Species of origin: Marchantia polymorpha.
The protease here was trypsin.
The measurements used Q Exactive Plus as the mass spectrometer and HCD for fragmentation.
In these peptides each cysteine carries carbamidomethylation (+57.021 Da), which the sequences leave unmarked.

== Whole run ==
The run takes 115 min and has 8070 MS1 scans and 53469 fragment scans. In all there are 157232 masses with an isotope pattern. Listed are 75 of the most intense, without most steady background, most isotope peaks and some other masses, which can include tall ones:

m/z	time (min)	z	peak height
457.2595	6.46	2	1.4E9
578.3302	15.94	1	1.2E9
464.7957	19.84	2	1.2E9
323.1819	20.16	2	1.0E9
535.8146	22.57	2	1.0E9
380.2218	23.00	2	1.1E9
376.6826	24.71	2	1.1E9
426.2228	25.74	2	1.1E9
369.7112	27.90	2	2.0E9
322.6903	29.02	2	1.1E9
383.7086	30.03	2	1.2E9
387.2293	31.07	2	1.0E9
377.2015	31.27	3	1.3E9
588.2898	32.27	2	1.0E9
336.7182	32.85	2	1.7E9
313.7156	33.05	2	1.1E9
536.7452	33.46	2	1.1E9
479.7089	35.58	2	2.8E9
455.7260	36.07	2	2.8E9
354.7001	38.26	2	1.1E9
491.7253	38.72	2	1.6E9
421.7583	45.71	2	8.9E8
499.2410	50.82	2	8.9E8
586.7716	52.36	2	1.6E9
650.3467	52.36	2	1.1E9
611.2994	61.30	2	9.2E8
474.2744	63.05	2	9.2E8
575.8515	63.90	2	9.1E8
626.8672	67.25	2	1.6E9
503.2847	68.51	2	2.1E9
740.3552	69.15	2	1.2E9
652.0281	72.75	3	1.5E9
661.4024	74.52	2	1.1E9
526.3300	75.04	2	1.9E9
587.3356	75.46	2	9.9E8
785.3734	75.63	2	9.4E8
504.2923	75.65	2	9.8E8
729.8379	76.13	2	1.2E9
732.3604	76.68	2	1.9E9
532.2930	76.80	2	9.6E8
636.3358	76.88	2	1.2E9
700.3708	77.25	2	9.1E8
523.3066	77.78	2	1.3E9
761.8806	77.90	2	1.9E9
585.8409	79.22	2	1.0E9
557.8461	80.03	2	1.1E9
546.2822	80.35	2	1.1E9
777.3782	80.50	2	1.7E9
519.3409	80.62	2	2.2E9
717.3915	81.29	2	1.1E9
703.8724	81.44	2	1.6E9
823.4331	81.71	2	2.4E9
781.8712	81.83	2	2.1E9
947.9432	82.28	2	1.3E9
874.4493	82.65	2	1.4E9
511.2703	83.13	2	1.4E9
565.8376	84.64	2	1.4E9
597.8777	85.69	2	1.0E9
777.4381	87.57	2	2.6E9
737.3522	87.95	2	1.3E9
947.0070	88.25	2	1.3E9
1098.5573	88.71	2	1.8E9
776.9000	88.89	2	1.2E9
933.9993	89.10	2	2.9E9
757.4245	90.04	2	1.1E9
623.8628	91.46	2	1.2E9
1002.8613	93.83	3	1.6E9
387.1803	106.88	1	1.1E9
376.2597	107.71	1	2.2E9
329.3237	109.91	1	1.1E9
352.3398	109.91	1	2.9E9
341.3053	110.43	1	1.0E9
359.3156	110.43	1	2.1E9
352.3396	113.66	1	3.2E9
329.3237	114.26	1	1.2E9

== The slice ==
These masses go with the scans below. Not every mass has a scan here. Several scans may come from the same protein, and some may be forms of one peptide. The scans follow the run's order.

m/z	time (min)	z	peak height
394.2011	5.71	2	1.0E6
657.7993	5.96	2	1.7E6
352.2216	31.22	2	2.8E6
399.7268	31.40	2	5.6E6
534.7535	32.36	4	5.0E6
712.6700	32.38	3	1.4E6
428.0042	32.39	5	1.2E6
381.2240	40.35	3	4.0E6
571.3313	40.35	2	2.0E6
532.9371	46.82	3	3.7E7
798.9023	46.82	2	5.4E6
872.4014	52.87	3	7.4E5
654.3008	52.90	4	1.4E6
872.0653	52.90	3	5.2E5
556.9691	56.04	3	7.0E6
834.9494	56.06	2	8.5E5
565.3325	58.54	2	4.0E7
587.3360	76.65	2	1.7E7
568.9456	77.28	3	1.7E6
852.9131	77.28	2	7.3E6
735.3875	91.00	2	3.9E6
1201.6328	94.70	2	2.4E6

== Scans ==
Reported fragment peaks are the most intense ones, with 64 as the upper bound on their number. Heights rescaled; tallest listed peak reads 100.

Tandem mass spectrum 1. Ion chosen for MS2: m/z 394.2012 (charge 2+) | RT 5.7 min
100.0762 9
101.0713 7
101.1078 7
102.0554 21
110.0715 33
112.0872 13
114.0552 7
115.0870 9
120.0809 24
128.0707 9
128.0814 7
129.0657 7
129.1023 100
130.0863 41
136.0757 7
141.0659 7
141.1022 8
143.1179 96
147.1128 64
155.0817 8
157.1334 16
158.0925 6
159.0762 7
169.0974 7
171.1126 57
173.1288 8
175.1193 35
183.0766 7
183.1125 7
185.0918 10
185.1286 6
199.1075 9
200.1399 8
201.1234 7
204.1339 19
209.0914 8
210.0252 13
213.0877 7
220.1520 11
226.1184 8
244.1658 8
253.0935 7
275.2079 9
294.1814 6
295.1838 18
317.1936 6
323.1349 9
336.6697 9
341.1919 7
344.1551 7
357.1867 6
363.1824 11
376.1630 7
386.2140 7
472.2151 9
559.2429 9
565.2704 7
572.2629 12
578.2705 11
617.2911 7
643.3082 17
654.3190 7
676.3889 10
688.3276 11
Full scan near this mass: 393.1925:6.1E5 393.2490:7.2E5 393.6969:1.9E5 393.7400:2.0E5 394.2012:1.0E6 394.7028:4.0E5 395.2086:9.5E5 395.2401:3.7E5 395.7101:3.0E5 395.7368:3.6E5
Sequence: unidentified

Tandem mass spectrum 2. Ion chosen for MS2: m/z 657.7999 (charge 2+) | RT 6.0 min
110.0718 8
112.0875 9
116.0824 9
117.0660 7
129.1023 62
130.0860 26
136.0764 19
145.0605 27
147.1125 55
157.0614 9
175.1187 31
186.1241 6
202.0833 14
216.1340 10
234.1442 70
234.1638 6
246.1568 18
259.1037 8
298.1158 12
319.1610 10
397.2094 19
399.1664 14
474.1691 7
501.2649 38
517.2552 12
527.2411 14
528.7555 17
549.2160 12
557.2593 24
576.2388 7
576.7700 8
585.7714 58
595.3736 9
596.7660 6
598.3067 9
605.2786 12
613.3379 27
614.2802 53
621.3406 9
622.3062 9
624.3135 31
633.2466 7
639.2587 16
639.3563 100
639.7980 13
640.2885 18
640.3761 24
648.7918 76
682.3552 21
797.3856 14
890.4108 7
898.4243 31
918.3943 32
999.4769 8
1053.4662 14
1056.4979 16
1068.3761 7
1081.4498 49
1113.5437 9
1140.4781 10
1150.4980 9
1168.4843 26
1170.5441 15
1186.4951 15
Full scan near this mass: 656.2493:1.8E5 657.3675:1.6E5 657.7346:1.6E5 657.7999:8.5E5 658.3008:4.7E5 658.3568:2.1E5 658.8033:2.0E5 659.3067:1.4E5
Sequence: SGGGGTTDREYSK
Confidence: 99%
Peak annotations:
110.0718 8 unassigned
112.0875 9 Imm-R-NH3
116.0824 9 unassigned
117.0660 7 a2
129.1023 62 y1-H2O
130.0860 26 y1-NH3
136.0764 19 Imm-Y
145.0605 27 b2
147.1125 55 y1
157.0614 9 unassigned
175.1187 31 unassigned
186.1241 6 unassigned
202.0833 14 b3
216.1340 10 y2-H2O
234.1442 70 y2
234.1638 6 unassigned
246.1568 18 unassigned
259.1037 8 b4
298.1158 12 b5-H2O
319.1610 10 unassigned
397.2094 19 y3
399.1664 14 b6-H2O
474.1691 7 unassigned
501.2649 38 unassigned
517.2552 12 unassigned
527.2411 14 unassigned
528.7555 17 y9^2
549.2160 12 unassigned
557.2593 24 y10^2
576.2388 7 b12-NH3^2
576.7700 8 y11-H2O^2
585.7714 58 y11^2
595.3736 9 unassigned
596.7660 6 unassigned
598.3067 9 unassigned
605.2786 12 y12-H2O^2
613.3379 27 unassigned
614.2802 53 y12^2
621.3406 9 unassigned
622.3062 9 unassigned
624.3135 31 unassigned
633.2466 7 b8
639.2587 16 unassigned
639.3563 100 unassigned
639.7980 13 unassigned
640.2885 18 unassigned
640.3761 24 unassigned
648.7918 76 precursor-H2O^2
682.3552 21 y5
797.3856 14 y6
890.4108 7 unassigned
898.4243 31 y7
918.3943 32 b10
999.4769 8 y8
1053.4662 14 a11
1056.4979 16 y9
1068.3761 7 unassigned
1081.4498 49 b11
1113.5437 9 unassigned
1140.4781 10 unassigned
1150.4980 9 b12-H2O
1168.4843 26 b12
1170.5441 15 y11
1186.4951 15 unassigned

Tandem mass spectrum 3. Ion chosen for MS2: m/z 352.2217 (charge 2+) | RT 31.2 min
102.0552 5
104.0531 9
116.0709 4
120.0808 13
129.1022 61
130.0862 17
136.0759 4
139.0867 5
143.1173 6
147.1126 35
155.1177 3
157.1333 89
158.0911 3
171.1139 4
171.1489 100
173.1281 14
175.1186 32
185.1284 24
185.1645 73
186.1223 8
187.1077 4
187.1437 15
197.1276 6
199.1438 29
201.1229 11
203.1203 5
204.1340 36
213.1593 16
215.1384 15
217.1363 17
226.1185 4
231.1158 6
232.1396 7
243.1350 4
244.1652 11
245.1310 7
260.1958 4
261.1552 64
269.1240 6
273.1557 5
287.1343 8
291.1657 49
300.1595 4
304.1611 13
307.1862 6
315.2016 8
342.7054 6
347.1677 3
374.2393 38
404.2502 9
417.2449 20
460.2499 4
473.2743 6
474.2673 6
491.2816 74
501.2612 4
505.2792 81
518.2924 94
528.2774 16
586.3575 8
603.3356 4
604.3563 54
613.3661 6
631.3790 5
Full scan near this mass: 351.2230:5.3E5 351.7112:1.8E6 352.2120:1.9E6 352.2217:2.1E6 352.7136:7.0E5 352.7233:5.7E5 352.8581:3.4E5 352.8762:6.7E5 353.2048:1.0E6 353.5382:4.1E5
Sequence: VLSLSGK
Confidence: 98%
Peak annotations:
102.0552 5 unassigned
104.0531 9 unassigned
116.0709 4 unassigned
120.0808 13 unassigned
129.1022 61 y1-H2O
130.0862 17 y1-NH3
136.0759 4 unassigned
139.0867 5 unassigned
143.1173 6 unassigned
147.1126 35 y1
155.1177 3 unassigned
157.1333 89 unassigned
158.0911 3 unassigned
171.1139 4 unassigned
171.1489 100 unassigned
173.1281 14 unassigned
175.1186 32 unassigned
185.1284 24 unassigned
185.1645 73 a2
186.1223 8 y2-H2O
187.1077 4 y2-NH3
187.1437 15 unassigned
197.1276 6 unassigned
199.1438 29 unassigned
201.1229 11 unassigned
203.1203 5 unassigned
204.1340 36 y2
213.1593 16 b2
215.1384 15 unassigned
217.1363 17 unassigned
226.1185 4 unassigned
231.1158 6 unassigned
232.1396 7 unassigned
243.1350 4 unassigned
244.1652 11 unassigned
245.1310 7 unassigned
260.1958 4 unassigned
261.1552 64 unassigned
269.1240 6 unassigned
273.1557 5 y3-H2O
287.1343 8 unassigned
291.1657 49 y3
300.1595 4 unassigned
304.1611 13 unassigned
307.1862 6 unassigned
315.2016 8 unassigned
342.7054 6 unassigned
347.1677 3 unassigned
374.2393 38 unassigned
404.2502 9 y4
417.2449 20 unassigned
460.2499 4 unassigned
473.2743 6 y5-H2O
474.2673 6 unassigned
491.2816 74 y5
501.2612 4 unassigned
505.2792 81 unassigned
518.2924 94 unassigned
528.2774 16 unassigned
586.3575 8 y6-H2O
603.3356 4 unassigned
604.3563 54 unassigned
613.3661 6 unassigned
631.3790 5 unassigned

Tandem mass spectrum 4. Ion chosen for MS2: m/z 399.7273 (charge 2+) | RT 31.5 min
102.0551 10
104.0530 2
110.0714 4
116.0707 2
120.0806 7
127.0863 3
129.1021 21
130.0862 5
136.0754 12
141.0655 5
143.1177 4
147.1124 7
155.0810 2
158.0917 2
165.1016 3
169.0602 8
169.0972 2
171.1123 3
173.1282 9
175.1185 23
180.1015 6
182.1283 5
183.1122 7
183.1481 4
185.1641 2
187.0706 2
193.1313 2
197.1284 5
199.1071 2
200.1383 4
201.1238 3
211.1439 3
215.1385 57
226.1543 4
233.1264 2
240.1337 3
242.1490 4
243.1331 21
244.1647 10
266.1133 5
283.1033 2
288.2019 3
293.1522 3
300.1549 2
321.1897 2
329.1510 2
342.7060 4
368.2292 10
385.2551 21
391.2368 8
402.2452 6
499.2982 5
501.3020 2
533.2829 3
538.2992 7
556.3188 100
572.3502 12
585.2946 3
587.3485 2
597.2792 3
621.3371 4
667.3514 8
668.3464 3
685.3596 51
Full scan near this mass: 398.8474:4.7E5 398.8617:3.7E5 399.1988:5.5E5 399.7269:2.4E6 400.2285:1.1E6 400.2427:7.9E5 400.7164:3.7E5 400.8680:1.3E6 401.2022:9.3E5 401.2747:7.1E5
Sequence: LEGNPLR
Confidence: 99%
Peak annotations:
102.0551 10 Imm-E
104.0530 2 unassigned
110.0714 4 unassigned
116.0707 2 unassigned
120.0806 7 unassigned
127.0863 3 unassigned
129.1021 21 unassigned
130.0862 5 unassigned
136.0754 12 unassigned
141.0655 5 unassigned
143.1177 4 unassigned
147.1124 7 unassigned
155.0810 2 unassigned
158.0917 2 y1-NH3
165.1016 3 unassigned
169.0602 8 EG-H2O internal
169.0972 2 unassigned
171.1123 3 unassigned
173.1282 9 unassigned
175.1185 23 y1
180.1015 6 unassigned
182.1283 5 unassigned
183.1122 7 unassigned
183.1481 4 PL-CO internal
185.1641 2 unassigned
187.0706 2 EG internal
193.1313 2 unassigned
197.1284 5 unassigned
199.1071 2 unassigned
200.1383 4 unassigned
201.1238 3 unassigned
211.1439 3 PL internal
215.1385 57 a2
226.1543 4 unassigned
233.1264 2 unassigned
240.1337 3 unassigned
242.1490 4 unassigned
243.1331 21 b2
244.1647 10 unassigned
266.1133 5 unassigned
283.1033 2 unassigned
288.2019 3 y2
293.1522 3 unassigned
300.1549 2 b3
321.1897 2 unassigned
329.1510 2 unassigned
342.7060 4 unassigned
368.2292 10 y3-NH3
385.2551 21 y3
391.2368 8 unassigned
402.2452 6 unassigned
499.2982 5 y4
501.3020 2 unassigned
533.2829 3 unassigned
538.2992 7 unassigned
556.3188 100 y5
572.3502 12 unassigned
585.2946 3 unassigned
587.3485 2 unassigned
597.2792 3 unassigned
621.3371 4 unassigned
667.3514 8 y6-H2O
668.3464 3 unassigned
685.3596 51 y6

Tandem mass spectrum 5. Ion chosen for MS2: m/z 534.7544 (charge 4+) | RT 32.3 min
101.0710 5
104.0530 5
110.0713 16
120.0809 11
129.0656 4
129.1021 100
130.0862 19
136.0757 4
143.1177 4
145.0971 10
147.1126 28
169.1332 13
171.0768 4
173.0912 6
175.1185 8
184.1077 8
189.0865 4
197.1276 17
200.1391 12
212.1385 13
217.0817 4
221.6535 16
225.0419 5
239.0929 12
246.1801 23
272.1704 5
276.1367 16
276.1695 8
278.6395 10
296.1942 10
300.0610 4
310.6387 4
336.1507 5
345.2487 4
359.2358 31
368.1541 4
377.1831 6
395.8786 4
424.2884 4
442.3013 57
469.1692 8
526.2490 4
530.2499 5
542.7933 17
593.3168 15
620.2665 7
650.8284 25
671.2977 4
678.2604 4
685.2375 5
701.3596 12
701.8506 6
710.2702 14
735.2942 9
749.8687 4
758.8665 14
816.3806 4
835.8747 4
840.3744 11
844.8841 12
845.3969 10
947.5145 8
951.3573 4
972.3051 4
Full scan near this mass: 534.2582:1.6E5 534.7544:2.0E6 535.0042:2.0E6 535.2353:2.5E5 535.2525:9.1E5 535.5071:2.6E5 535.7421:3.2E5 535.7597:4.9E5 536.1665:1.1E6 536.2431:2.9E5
Sequence: M[Oxidation]KTAGDDTDTHDDFKPVVK
Confidence: 99%
Peak annotations:
101.0710 5 AG-CO internal
104.0530 5 Imm-M
110.0713 16 Imm-H
120.0809 11 Imm-F
129.0656 4 AG internal
129.1021 100 y1-H2O
130.0862 19 y1-NH3
136.0757 4 unassigned
143.1177 4 unassigned
145.0971 10 TA-CO internal
147.1126 28 y1
169.1332 13 PV-CO internal
171.0768 4 unassigned
173.0912 6 TA internal
175.1185 8 unassigned
184.1077 8 unassigned
189.0865 4 DT-CO internal
197.1276 17 PV internal
200.1391 12 unassigned
212.1385 13 b2-CH4SO
217.0817 4 DT internal
221.6535 16 y4^2
225.0419 5 unassigned
239.0929 12 unassigned
246.1801 23 y2
272.1704 5 unassigned
276.1367 16 b2
276.1695 8 FK internal
278.6395 10 unassigned
296.1942 10 PVV internal
300.0610 4 unassigned
310.6387 4 b6^2
336.1507 5 unassigned
345.2487 4 y3
359.2358 31 y6^2
368.1541 4 b7^2
377.1831 6 b3
395.8786 4 y10^3
424.2884 4 y4-H2O
442.3013 57 y4
469.1692 8 DTHD internal
526.2490 4 unassigned
530.2499 5 precursor-H2O^4
542.7933 17 y9^2
593.3168 15 y10^2
620.2665 7 b6
650.8284 25 y11^2
671.2977 4 b7-CH4SO
678.2604 4 unassigned
685.2375 5 unassigned
701.3596 12 y12^2
701.8506 6 unassigned
710.2702 14 b13^2
735.2942 9 b7
749.8687 4 y13-H2O^2
758.8665 14 y13^2
816.3806 4 y14^2
835.8747 4 y15-H2O^2
840.3744 11 unassigned
844.8841 12 y15^2
845.3969 10 unassigned
947.5145 8 y8
951.3573 4 b9
972.3051 4 unassigned

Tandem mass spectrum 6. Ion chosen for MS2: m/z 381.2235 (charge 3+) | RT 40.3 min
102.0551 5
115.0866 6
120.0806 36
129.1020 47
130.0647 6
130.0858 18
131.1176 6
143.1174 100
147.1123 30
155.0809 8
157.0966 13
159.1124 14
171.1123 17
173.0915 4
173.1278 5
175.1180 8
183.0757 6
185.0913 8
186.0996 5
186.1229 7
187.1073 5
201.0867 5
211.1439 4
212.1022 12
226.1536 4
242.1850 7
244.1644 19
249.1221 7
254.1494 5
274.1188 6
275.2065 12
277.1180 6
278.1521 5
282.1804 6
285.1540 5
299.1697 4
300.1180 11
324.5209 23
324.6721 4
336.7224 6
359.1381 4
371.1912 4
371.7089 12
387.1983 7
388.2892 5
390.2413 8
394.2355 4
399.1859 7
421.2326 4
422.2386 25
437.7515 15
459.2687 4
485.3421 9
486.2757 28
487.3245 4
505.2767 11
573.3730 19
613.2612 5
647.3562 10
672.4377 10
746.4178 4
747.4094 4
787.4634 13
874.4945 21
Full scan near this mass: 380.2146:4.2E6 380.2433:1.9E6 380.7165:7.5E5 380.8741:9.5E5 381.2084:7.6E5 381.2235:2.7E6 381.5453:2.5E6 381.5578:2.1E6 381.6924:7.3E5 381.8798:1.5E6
Sequence: GIPSDVGQLKK
Confidence: 99%
Peak annotations:
102.0551 5 unassigned
115.0866 6 unassigned
120.0806 36 unassigned
129.1020 47 y1-H2O
130.0647 6 unassigned
130.0858 18 y1-NH3
131.1176 6 unassigned
143.1174 100 a2
147.1123 30 y1
155.0809 8 unassigned
157.0966 13 VG internal
159.1124 14 unassigned
171.1123 17 b2
173.0915 4 unassigned
173.1278 5 unassigned
175.1180 8 unassigned
183.0757 6 unassigned
185.0913 8 PS internal
186.0996 5 unassigned
186.1229 7 unassigned
187.1073 5 unassigned
201.0867 5 unassigned
211.1439 4 IP internal
212.1022 12 unassigned
226.1536 4 unassigned
242.1850 7 LK internal
244.1644 19 unassigned
249.1221 7 unassigned
254.1494 5 unassigned
274.1188 6 unassigned
275.2065 12 y2
277.1180 6 unassigned
278.1521 5 unassigned
282.1804 6 unassigned
285.1540 5 VGQ internal
299.1697 4 GQL internal
300.1180 11 PSD internal
324.5209 23 y9^3
324.6721 4 unassigned
336.7224 6 y6^2
359.1381 4 unassigned
371.1912 4 unassigned
371.7089 12 unassigned
387.1983 7 unassigned
388.2892 5 y3
390.2413 8 unassigned
394.2355 4 y7^2
399.1859 7 PSDV internal
421.2326 4 unassigned
422.2386 25 unassigned
437.7515 15 y8^2
459.2687 4 unassigned
485.3421 9 unassigned
486.2757 28 y9^2
487.3245 4 unassigned
505.2767 11 unassigned
573.3730 19 y5
613.2612 5 unassigned
647.3562 10 unassigned
672.4377 10 y6
746.4178 4 unassigned
747.4094 4 unassigned
787.4634 13 y7
874.4945 21 y8

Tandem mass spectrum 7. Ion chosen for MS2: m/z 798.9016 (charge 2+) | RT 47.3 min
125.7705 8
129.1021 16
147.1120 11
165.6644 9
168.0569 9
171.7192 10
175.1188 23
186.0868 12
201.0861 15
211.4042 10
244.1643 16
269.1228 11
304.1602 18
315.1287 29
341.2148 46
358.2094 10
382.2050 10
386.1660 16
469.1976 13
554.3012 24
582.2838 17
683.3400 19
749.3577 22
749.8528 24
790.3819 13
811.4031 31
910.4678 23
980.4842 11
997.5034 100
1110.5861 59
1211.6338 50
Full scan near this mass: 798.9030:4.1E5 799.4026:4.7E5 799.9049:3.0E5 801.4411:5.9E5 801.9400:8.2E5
Sequence: AENATLSVQEHIER
Confidence: 99%
Peak annotations:
125.7705 8 unassigned
129.1021 16 unassigned
147.1120 11 unassigned
165.6644 9 unassigned
168.0569 9 unassigned
171.7192 10 unassigned
175.1188 23 y1
186.0868 12 NA internal
201.0861 15 b2
211.4042 10 unassigned
244.1643 16 unassigned
269.1228 11 unassigned
304.1602 18 y2
315.1287 29 b3
341.2148 46 unassigned
358.2094 10 unassigned
382.2050 10 unassigned
386.1660 16 b4
469.1976 13 b5-H2O
554.3012 24 y4
582.2838 17 b6-H2O
683.3400 19 y5
749.3577 22 unassigned
749.8528 24 unassigned
790.3819 13 precursor-NH3^2
811.4031 31 y6
910.4678 23 y7
980.4842 11 y8-NH3
997.5034 100 y8
1110.5861 59 y9
1211.6338 50 y10

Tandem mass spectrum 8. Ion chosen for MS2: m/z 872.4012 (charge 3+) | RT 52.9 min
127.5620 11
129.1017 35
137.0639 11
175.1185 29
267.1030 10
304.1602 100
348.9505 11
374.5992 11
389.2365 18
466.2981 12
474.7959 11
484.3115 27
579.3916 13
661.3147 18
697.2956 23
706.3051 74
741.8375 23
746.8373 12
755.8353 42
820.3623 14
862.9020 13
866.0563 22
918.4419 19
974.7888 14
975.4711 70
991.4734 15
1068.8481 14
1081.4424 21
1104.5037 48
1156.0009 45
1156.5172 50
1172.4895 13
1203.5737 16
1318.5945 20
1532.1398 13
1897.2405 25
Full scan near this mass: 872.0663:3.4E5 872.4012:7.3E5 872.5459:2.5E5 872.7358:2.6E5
Sequence: SGGGGTTDREYSKDVEGGSLELDER as its M+1 isotope
Confidence: 90%
Peak annotations:
127.5620 11 unassigned
129.1017 35 unassigned
137.0639 11 unassigned
175.1185 29 y1
267.1030 10 unassigned
304.1602 100 y2
348.9505 11 unassigned
374.5992 11 unassigned
389.2365 18 unassigned
466.2981 12 unassigned
474.7959 11 unassigned
484.3115 27 unassigned
579.3916 13 unassigned
661.3147 18 y5
697.2956 23 b14-H2O^2
706.3051 74 b14^2
741.8375 23 unassigned
746.8373 12 b15-H2O^2
755.8353 42 b15^2
820.3623 14 b16^2
862.9020 13 unassigned
866.0563 22 precursor-H2O^3
918.4419 19 y8
974.7888 14 unassigned
975.4711 70 y9
991.4734 15 y17^2
1068.8481 14 unassigned
1081.4424 21 b11
1104.5037 48 y10
1156.0009 45 b23^2
1156.5172 50 unassigned
1172.4895 13 unassigned
1203.5737 16 y11
1318.5945 20 y12
1532.1398 13 unassigned
1897.2405 25 unassigned

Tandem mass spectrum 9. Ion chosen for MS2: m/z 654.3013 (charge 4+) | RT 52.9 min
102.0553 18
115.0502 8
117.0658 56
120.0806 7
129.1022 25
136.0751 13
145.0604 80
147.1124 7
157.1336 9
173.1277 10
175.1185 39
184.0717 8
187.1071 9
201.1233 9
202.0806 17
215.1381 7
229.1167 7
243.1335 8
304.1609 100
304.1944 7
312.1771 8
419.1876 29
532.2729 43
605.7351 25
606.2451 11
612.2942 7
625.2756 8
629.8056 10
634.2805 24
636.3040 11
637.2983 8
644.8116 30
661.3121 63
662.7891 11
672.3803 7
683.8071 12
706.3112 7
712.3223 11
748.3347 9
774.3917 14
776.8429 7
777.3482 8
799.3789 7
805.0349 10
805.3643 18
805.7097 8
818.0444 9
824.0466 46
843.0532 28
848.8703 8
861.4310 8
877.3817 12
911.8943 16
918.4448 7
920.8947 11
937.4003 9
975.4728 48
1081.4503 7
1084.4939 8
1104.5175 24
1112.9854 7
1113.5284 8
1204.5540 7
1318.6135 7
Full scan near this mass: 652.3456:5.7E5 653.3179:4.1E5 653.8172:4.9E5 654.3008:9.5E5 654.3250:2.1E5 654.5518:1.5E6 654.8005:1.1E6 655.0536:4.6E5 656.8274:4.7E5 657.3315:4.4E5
Compared with scan 2, the neutral mass is about 1299.59 Da heavier. Recurring here: scan 2's b2, b3 and b11.
Sequence: SGGGGTTDREYSKDVEGGSLELDER
Confidence: 99%
Peak annotations:
102.0553 18 Imm-E
115.0502 8 GG internal
117.0658 56 a2
120.0806 7 unassigned
129.1022 25 unassigned
136.0751 13 Imm-Y
145.0604 80 b2
147.1124 7 unassigned
157.1336 9 unassigned
173.1277 10 SL-CO internal
175.1185 39 y1
184.0717 8 b3-H2O
187.1071 9 unassigned
201.1233 9 SL internal
202.0806 17 b3
215.1381 7 LE-CO internal
229.1167 7 VE internal
243.1335 8 LE internal
304.1609 100 y2
304.1944 7 unassigned
312.1771 8 unassigned
419.1876 29 y3
532.2729 43 y4
605.7351 25 unassigned
606.2451 11 unassigned
612.2942 7 unassigned
625.2756 8 unassigned
629.8056 10 unassigned
634.2805 24 unassigned
636.3040 11 unassigned
637.2983 8 unassigned
644.8116 30 unassigned
661.3121 63 y5
662.7891 11 unassigned
672.3803 7 unassigned
683.8071 12 unassigned
706.3112 7 b14^2
712.3223 11 unassigned
748.3347 9 unassigned
774.3917 14 y6
776.8429 7 unassigned
777.3482 8 unassigned
799.3789 7 unassigned
805.0349 10 y22^3
805.3643 18 y22^3 M+1
805.7097 8 unassigned
818.0444 9 unassigned
824.0466 46 y23^3
843.0532 28 y24^3
848.8703 8 b17^2
861.4310 8 y7
877.3817 12 b18^2
911.8943 16 b19-H2O^2
918.4448 7 y8
920.8947 11 b19^2
937.4003 9 unassigned
975.4728 48 y9
1081.4503 7 b11
1084.4939 8 unassigned
1104.5175 24 y10
1112.9854 7 unassigned
1113.5284 8 unassigned
1204.5540 7 unassigned
1318.6135 7 y12

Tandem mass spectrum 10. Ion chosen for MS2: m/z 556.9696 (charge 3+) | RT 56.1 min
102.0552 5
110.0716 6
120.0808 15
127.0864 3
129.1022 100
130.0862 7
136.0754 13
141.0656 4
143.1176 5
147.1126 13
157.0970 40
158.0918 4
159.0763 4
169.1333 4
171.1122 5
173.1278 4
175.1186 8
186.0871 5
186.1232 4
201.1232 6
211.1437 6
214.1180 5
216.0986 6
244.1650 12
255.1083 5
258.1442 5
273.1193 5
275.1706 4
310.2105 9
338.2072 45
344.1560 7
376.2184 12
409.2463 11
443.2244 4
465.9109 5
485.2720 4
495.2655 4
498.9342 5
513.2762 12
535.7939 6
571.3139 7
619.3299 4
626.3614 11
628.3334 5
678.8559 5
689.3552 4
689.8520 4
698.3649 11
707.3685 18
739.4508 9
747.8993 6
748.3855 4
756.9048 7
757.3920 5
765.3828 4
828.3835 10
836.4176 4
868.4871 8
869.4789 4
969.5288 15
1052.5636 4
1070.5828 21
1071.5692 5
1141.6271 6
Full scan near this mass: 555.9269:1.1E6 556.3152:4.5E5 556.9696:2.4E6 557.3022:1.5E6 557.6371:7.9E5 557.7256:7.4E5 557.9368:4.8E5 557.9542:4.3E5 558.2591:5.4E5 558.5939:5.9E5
Sequence: GVVGTNATTEILHTQK
Confidence: 99%
Peak annotations:
102.0552 5 Imm-E
110.0716 6 Imm-H
120.0808 15 unassigned
127.0864 3 unassigned
129.1022 100 a2
130.0862 7 y1-NH3
136.0754 13 unassigned
141.0656 4 GT-H2O internal
143.1176 5 unassigned
147.1126 13 y1
157.0970 40 b2
158.0918 4 NA-CO internal
159.0763 4 GT internal
169.1333 4 unassigned
171.1122 5 unassigned
173.1278 4 unassigned
175.1186 8 unassigned
186.0871 5 NA internal
186.1232 4 unassigned
201.1232 6 unassigned
211.1437 6 unassigned
214.1180 5 unassigned
216.0986 6 TN internal
244.1650 12 unassigned
255.1083 5 GTN-H2O internal
258.1442 5 y2-NH3
273.1193 5 GTN internal
275.1706 4 y2
310.2105 9 unassigned
338.2072 45 unassigned
344.1560 7 GTNA internal
376.2184 12 y3
409.2463 11 unassigned
443.2244 4 unassigned
465.9109 5 unassigned
485.2720 4 y8^2
495.2655 4 y4-H2O
498.9342 5 unassigned
513.2762 12 y4
535.7939 6 y9^2
571.3139 7 y10^2
619.3299 4 y11-H2O^2
626.3614 11 y5
628.3334 5 y11^2
678.8559 5 y12^2
689.3552 4 b14-NH3^2
689.8520 4 b14-NH3^2 M+1
698.3649 11 y13-H2O^2
707.3685 18 y13^2
739.4508 9 y6
747.8993 6 y14-H2O^2
748.3855 4 y14-NH3^2
756.9048 7 y14^2
757.3920 5 unassigned
765.3828 4 unassigned
828.3835 10 unassigned
836.4176 4 unassigned
868.4871 8 y7
869.4789 4 unassigned
969.5288 15 y8
1052.5636 4 y9-H2O
1070.5828 21 y9
1071.5692 5 unassigned
1141.6271 6 y10

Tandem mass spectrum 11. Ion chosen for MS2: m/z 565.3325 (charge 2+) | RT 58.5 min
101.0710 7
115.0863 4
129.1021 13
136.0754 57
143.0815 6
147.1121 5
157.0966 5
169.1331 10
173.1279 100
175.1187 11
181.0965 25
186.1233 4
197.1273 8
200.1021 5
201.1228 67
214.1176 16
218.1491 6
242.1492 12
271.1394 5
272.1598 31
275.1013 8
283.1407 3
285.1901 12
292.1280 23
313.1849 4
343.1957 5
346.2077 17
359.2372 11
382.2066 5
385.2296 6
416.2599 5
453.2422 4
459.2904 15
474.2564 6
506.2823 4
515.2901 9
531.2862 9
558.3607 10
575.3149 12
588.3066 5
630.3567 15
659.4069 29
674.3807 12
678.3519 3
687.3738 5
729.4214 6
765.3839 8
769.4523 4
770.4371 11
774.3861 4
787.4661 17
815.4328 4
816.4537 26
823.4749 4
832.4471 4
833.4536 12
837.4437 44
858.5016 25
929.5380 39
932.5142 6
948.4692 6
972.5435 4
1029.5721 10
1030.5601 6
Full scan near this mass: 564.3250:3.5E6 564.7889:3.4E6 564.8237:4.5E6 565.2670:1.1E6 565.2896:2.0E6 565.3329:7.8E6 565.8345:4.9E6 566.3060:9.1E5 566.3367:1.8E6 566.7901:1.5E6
Sequence: SLAAQTVLGAAK
Confidence: 99%
Peak annotations:
101.0710 7 Imm-Q
115.0863 4 AA-CO internal
129.1021 13 y1-H2O
136.0754 57 unassigned
143.0815 6 AA internal
147.1121 5 y1
157.0966 5 unassigned
169.1331 10 unassigned
173.1279 100 a2
175.1187 11 unassigned
181.0965 25 unassigned
186.1233 4 unassigned
197.1273 8 unassigned
200.1021 5 AQ internal
201.1228 67 b2
214.1176 16 unassigned
218.1491 6 y2
242.1492 12 LGA internal
271.1394 5 AAQ internal
272.1598 31 b3
275.1013 8 unassigned
283.1407 3 unassigned
285.1901 12 unassigned
292.1280 23 unassigned
313.1849 4 LGAA internal
343.1957 5 b4
346.2077 17 y4
359.2372 11 unassigned
382.2066 5 unassigned
385.2296 6 y8-H2O^2
416.2599 5 unassigned
453.2422 4 b5-H2O
459.2904 15 y5
474.2564 6 unassigned
506.2823 4 unassigned
515.2901 9 unassigned
531.2862 9 unassigned
558.3607 10 y6
575.3149 12 unassigned
588.3066 5 unassigned
630.3567 15 unassigned
659.4069 29 y7
674.3807 12 unassigned
678.3519 3 unassigned
687.3738 5 unassigned
729.4214 6 unassigned
765.3839 8 unassigned
769.4523 4 y8-H2O
770.4371 11 y8-NH3
774.3861 4 unassigned
787.4661 17 y8
815.4328 4 unassigned
816.4537 26 unassigned
823.4749 4 unassigned
832.4471 4 unassigned
833.4536 12 unassigned
837.4437 44 unassigned
858.5016 25 y9
929.5380 39 y10
932.5142 6 unassigned
948.4692 6 unassigned
972.5435 4 unassigned
1029.5721 10 unassigned
1030.5601 6 unassigned

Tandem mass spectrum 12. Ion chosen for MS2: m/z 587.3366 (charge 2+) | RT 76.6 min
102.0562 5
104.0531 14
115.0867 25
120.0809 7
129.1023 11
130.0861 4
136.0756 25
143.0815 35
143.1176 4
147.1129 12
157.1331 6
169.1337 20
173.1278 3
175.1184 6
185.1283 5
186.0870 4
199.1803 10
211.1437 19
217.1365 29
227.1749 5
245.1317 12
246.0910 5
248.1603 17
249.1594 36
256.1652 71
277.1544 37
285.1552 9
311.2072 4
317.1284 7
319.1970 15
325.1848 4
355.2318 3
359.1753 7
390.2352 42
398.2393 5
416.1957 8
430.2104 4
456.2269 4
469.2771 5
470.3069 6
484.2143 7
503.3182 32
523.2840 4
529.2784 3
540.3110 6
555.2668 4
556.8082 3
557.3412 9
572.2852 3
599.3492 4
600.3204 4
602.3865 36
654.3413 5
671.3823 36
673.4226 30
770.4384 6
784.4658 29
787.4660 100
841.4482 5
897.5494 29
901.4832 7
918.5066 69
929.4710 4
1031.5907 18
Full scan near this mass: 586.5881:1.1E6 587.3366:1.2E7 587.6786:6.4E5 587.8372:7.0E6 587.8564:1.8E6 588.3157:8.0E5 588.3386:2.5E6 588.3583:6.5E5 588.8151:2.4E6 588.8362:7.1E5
Sequence: AALMNAVIAATK
Confidence: 99%
Peak annotations:
102.0562 5 unassigned
104.0531 14 Imm-M
115.0867 25 a2
120.0809 7 unassigned
129.1023 11 y1-H2O
130.0861 4 y1-NH3
136.0756 25 unassigned
143.0815 35 b2
143.1176 4 unassigned
147.1129 12 y1
157.1331 6 AL-CO internal
169.1337 20 unassigned
173.1278 3 unassigned
175.1184 6 unassigned
185.1283 5 AL internal
186.0870 4 NA internal
199.1803 10 unassigned
211.1437 19 unassigned
217.1365 29 LM-CO internal
227.1749 5 unassigned
245.1317 12 LM internal
246.0910 5 MN internal
248.1603 17 y2
249.1594 36 unassigned
256.1652 71 b3
277.1544 37 unassigned
285.1552 9 NAV internal
311.2072 4 unassigned
317.1284 7 MNA internal
319.1970 15 y3
325.1848 4 unassigned
355.2318 3 AVIA internal
359.1753 7 LMN internal
390.2352 42 y4
398.2393 5 NAVI internal
416.1957 8 MNAV internal
430.2104 4 ALMN internal
456.2269 4 unassigned
469.2771 5 unassigned
470.3069 6 unassigned
484.2143 7 unassigned
503.3182 32 y5
523.2840 4 unassigned
529.2784 3 unassigned
540.3110 6 unassigned
555.2668 4 unassigned
556.8082 3 unassigned
557.3412 9 unassigned
572.2852 3 b6
599.3492 4 unassigned
600.3204 4 unassigned
602.3865 36 y6
654.3413 5 unassigned
671.3823 36 unassigned
673.4226 30 y7
770.4384 6 y8-NH3
784.4658 29 unassigned
787.4660 100 y8
841.4482 5 unassigned
897.5494 29 unassigned
901.4832 7 y9-NH3
918.5066 69 y9
929.4710 4 unassigned
1031.5907 18 y10

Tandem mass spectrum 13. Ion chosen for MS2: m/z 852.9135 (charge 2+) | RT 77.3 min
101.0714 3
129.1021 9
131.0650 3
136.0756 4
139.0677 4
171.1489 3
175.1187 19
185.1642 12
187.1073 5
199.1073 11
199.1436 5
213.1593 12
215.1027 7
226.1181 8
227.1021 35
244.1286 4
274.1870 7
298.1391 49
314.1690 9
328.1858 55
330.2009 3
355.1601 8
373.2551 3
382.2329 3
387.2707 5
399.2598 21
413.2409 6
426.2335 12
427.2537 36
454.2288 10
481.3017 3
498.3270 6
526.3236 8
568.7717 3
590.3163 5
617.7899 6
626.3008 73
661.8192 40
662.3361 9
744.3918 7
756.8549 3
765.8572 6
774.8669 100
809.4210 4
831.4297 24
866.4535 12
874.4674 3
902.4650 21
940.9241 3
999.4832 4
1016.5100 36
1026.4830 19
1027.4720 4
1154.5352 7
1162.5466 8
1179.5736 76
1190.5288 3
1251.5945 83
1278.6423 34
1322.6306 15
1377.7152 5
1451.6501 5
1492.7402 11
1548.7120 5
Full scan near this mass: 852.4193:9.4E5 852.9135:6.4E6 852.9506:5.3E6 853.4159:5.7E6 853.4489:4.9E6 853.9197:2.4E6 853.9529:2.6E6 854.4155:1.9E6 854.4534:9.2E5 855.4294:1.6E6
Sequence: GVPEAPQCGFSAMVVR
Confidence: 99%
Peak annotations:
101.0714 3 Imm-Q
129.1021 9 a2
131.0650 3 unassigned
136.0756 4 unassigned
139.0677 4 unassigned
171.1489 3 VV-CO internal
175.1187 19 y1
185.1642 12 unassigned
187.1073 5 unassigned
199.1073 11 PE-CO internal
199.1436 5 VV internal
213.1593 12 unassigned
215.1027 7 unassigned
226.1181 8 PQ internal
227.1021 35 PE internal
244.1286 4 unassigned
274.1870 7 y2
298.1391 49 PEA internal
314.1690 9 unassigned
328.1858 55 unassigned
330.2009 3 unassigned
355.1601 8 unassigned
373.2551 3 y3
382.2329 3 unassigned
387.2707 5 unassigned
399.2598 21 unassigned
413.2409 6 unassigned
426.2335 12 a5
427.2537 36 unassigned
454.2288 10 b5
481.3017 3 unassigned
498.3270 6 unassigned
526.3236 8 unassigned
568.7717 3 y10-H2O^2
590.3163 5 unassigned
617.7899 6 y11-NH3^2
626.3008 73 y11^2
661.8192 40 y12^2
662.3361 9 unassigned
744.3918 7 unassigned
756.8549 3 unassigned
765.8572 6 y14-H2O^2
774.8669 100 y14^2
809.4210 4 unassigned
831.4297 24 unassigned
866.4535 12 y8
874.4674 3 unassigned
902.4650 21 unassigned
940.9241 3 unassigned
999.4832 4 unassigned
1016.5100 36 unassigned
1026.4830 19 y9
1027.4720 4 unassigned
1154.5352 7 y10
1162.5466 8 unassigned
1179.5736 76 unassigned
1190.5288 3 unassigned
1251.5945 83 y11
1278.6423 34 unassigned
1322.6306 15 y12
1377.7152 5 unassigned
1451.6501 5 unassigned
1492.7402 11 unassigned
1548.7120 5 unassigned
Further peaks fit a co-eluting peptide: VLDVVYNASNNELVR/2 at m/z 852.95, with b2 213.1593, b3 328.1858, y3 387.2707, b4 427.2537, b5 526.3236, y7 831.4297, b8 874.4674, y8 902.4650, y9 1016.5100, y10 1179.5736, y11 1278.6423, y12 1377.7152, y13 1492.7402

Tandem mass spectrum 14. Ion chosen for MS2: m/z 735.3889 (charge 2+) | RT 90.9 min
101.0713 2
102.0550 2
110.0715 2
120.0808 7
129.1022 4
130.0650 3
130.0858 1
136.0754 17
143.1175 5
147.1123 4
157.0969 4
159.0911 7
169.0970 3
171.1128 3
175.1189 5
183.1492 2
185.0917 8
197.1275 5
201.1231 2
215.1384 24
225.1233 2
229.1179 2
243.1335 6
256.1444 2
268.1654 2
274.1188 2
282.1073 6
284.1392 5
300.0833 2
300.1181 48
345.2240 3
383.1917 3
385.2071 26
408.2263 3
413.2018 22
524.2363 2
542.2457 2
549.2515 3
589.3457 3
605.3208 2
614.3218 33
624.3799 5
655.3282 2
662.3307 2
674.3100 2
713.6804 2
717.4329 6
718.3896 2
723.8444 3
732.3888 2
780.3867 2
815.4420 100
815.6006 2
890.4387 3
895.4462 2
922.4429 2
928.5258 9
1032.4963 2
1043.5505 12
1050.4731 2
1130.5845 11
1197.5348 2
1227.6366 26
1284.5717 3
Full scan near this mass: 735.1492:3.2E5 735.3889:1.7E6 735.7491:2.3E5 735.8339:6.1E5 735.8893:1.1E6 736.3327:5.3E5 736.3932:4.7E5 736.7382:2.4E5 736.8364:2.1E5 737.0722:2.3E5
Sequence: EIPSDIPEMLGLR
Confidence: 99%
Peak annotations:
101.0713 2 unassigned
102.0550 2 a1
110.0715 2 unassigned
120.0808 7 unassigned
129.1022 4 unassigned
130.0650 3 unassigned
130.0858 1 unassigned
136.0754 17 unassigned
143.1175 5 LG-CO internal
147.1123 4 unassigned
157.0969 4 PS-CO internal
159.0911 7 unassigned
169.0970 3 unassigned
171.1128 3 LG internal
175.1189 5 y1
183.1492 2 unassigned
185.0917 8 PS internal
197.1275 5 unassigned
201.1231 2 DI-CO internal
215.1384 24 a2
225.1233 2 b2-H2O
229.1179 2 DI internal
243.1335 6 b2
256.1444 2 unassigned
268.1654 2 unassigned
274.1188 2 unassigned
282.1073 6 PSD-H2O internal
284.1392 5 unassigned
300.0833 2 unassigned
300.1181 48 PSD internal
345.2240 3 y3
383.1917 3 unassigned
385.2071 26 unassigned
408.2263 3 y7^2
413.2018 22 IPSD internal
524.2363 2 b5-H2O
542.2457 2 b5
549.2515 3 unassigned
589.3457 3 y5
605.3208 2 y11-H2O^2
614.3218 33 y11^2
624.3799 5 unassigned
655.3282 2 b6
662.3307 2 unassigned
674.3100 2 unassigned
713.6804 2 unassigned
717.4329 6 unassigned
718.3896 2 y6
723.8444 3 unassigned
732.3888 2 unassigned
780.3867 2 unassigned
815.4420 100 y7
815.6006 2 unassigned
890.4387 3 unassigned
895.4462 2 unassigned
922.4429 2 unassigned
928.5258 9 y8
1032.4963 2 unassigned
1043.5505 12 y9
1050.4731 2 unassigned
1130.5845 11 y10
1197.5348 2 unassigned
1227.6366 26 y11
1284.5717 3 unassigned

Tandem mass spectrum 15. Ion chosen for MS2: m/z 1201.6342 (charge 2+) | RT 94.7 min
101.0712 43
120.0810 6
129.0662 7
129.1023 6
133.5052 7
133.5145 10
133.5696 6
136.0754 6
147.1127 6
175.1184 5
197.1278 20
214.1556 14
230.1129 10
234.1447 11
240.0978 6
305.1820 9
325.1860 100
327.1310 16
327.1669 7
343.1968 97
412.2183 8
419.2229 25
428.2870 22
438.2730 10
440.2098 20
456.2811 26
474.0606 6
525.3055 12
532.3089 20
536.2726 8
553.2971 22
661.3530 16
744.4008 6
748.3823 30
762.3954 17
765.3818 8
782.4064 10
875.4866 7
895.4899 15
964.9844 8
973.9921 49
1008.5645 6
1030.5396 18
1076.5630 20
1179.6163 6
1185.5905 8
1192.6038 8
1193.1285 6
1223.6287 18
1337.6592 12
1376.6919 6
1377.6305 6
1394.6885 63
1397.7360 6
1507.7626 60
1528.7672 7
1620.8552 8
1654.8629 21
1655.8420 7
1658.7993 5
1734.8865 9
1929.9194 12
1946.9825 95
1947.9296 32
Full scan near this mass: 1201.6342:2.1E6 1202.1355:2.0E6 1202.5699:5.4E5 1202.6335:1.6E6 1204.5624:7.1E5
Sequence: LTQIPDNILGNFSNLTELNASK
Confidence: 99%
Peak annotations:
101.0712 43 Imm-Q
120.0810 6 Imm-F
129.0662 7 unassigned
129.1023 6 y1-H2O
133.5052 7 unassigned
133.5145 10 unassigned
133.5696 6 unassigned
136.0754 6 unassigned
147.1127 6 y1
175.1184 5 unassigned
197.1278 20 b2-H2O
214.1556 14 unassigned
230.1129 10 TQ internal
234.1447 11 y2
240.0978 6 unassigned
305.1820 9 y3
325.1860 100 b3-H2O
327.1310 16 PDN internal
327.1669 7 unassigned
343.1968 97 b3
412.2183 8 unassigned
419.2229 25 y4
428.2870 22 a4
438.2730 10 b4-H2O
440.2098 20 unassigned
456.2811 26 b4
474.0606 6 unassigned
525.3055 12 unassigned
532.3089 20 y5
536.2726 8 unassigned
553.2971 22 PDNIL internal
661.3530 16 y6
744.4008 6 y7-H2O
748.3823 30 unassigned
762.3954 17 y7
765.3818 8 b7-NH3
782.4064 10 b7
875.4866 7 y8
895.4899 15 b8
964.9844 8 y18-H2O^2
973.9921 49 y18^2
1008.5645 6 b9
1030.5396 18 y19^2
1076.5630 20 y10
1179.6163 6 b11
1185.5905 8 unassigned
1192.6038 8 precursor-H2O^2
1193.1285 6 precursor-NH3^2
1223.6287 18 y11
1337.6592 12 y12
1376.6919 6 y13-H2O
1377.6305 6 unassigned
1394.6885 63 y13
1397.7360 6 unassigned
1507.7626 60 y14
1528.7672 7 unassigned
1620.8552 8 y15
1654.8629 21 unassigned
1655.8420 7 unassigned
1658.7993 5 unassigned
1734.8865 9 y16
1929.9194 12 y18-NH3
1946.9825 95 y18
1947.9296 32 unassigned

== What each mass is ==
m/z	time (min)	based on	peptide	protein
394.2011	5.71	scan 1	unassigned	-
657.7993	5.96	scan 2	SGGGGTTDREYSK	Protease Do-like PDZ domain-containing protein (A0A176VFF4)
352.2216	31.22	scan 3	VLSLSGK	Pyrroline-5-carboxylate reductase (A0A176W7J1)
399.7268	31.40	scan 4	LEGNPLR	Pyrroline-5-carboxylate reductase (A0A176W7J1)
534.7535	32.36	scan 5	M[Oxidation]KTAGDDTDTHDDFKPVVK	Glutaredoxin domain-containing protein (A0AAF6AZT5)
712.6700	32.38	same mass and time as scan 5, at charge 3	M[Oxidation]KTAGDDTDTHDDFKPVVK	Glutaredoxin domain-containing protein (A0AAF6AZT5)
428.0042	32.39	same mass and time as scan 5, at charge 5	M[Oxidation]KTAGDDTDTHDDFKPVVK	Glutaredoxin domain-containing protein (A0AAF6AZT5)
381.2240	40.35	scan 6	GIPSDVGQLKK	Pyrroline-5-carboxylate reductase (A0A176W7J1)
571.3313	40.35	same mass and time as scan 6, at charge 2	GIPSDVGQLKK	Pyrroline-5-carboxylate reductase (A0A176W7J1)
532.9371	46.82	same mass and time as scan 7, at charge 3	AENATLSVQEHIER	Glutaredoxin domain-containing protein (A0AAF6AZT5)
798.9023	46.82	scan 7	AENATLSVQEHIER	Glutaredoxin domain-containing protein (A0AAF6AZT5)
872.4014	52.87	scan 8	SGGGGTTDREYSKDVEGGSLELDER as its M+1 isotope	Protease Do-like PDZ domain-containing protein (A0A176VFF4)
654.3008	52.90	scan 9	SGGGGTTDREYSKDVEGGSLELDER	Protease Do-like PDZ domain-containing protein (A0A176VFF4)
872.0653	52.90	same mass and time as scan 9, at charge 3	SGGGGTTDREYSKDVEGGSLELDER	Protease Do-like PDZ domain-containing protein (A0A176VFF4)
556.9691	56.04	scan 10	GVVGTNATTEILHTQK	Protease Do-like PDZ domain-containing protein (A0A176VFF4)
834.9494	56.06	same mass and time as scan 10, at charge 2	GVVGTNATTEILHTQK	Protease Do-like PDZ domain-containing protein (A0A176VFF4)
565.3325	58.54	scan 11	SLAAQTVLGAAK	Pyrroline-5-carboxylate reductase (A0A176W7J1)
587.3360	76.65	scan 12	AALMNAVIAATK	Pyrroline-5-carboxylate reductase (A0A176W7J1)
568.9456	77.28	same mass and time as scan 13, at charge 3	GVPEAPQCGFSAMVVR	Glutaredoxin domain-containing protein (A0AAF6AZT5)
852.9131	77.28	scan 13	GVPEAPQCGFSAMVVR	Glutaredoxin domain-containing protein (A0AAF6AZT5)
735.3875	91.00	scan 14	EIPSDIPEMLGLR	Pyrroline-5-carboxylate reductase (A0A176W7J1)
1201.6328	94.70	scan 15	LTQIPDNILGNFSNLTELNASK	Pyrroline-5-carboxylate reductase (A0A176W7J1)

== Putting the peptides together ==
- Scans 2, 8, 9 and 10: 3 peptides of Protease Do-like PDZ domain-containing protein (AXG93_2839s1370, A0A176VFF4). These scans cover residues 34-49 and 96-120 of its 640 residues.
- Scans 3, 4, 6, 11, 12, 14 and 15: 7 peptides of Pyrroline-5-carboxylate reductase (AXG93_2960s1330, A0A176W7J1). These scans cover residues 160-181, 186-196, 359-365, 487-499, 550-556, 916-927 and 964-975 of its 982 residues.
- Scans 5, 7 and 13: 3 peptides of Glutaredoxin domain-containing protein (Mp_3g11750, A0AAF6AZT5). These scans cover residues 37-69 and 82-97 of its 170 residues.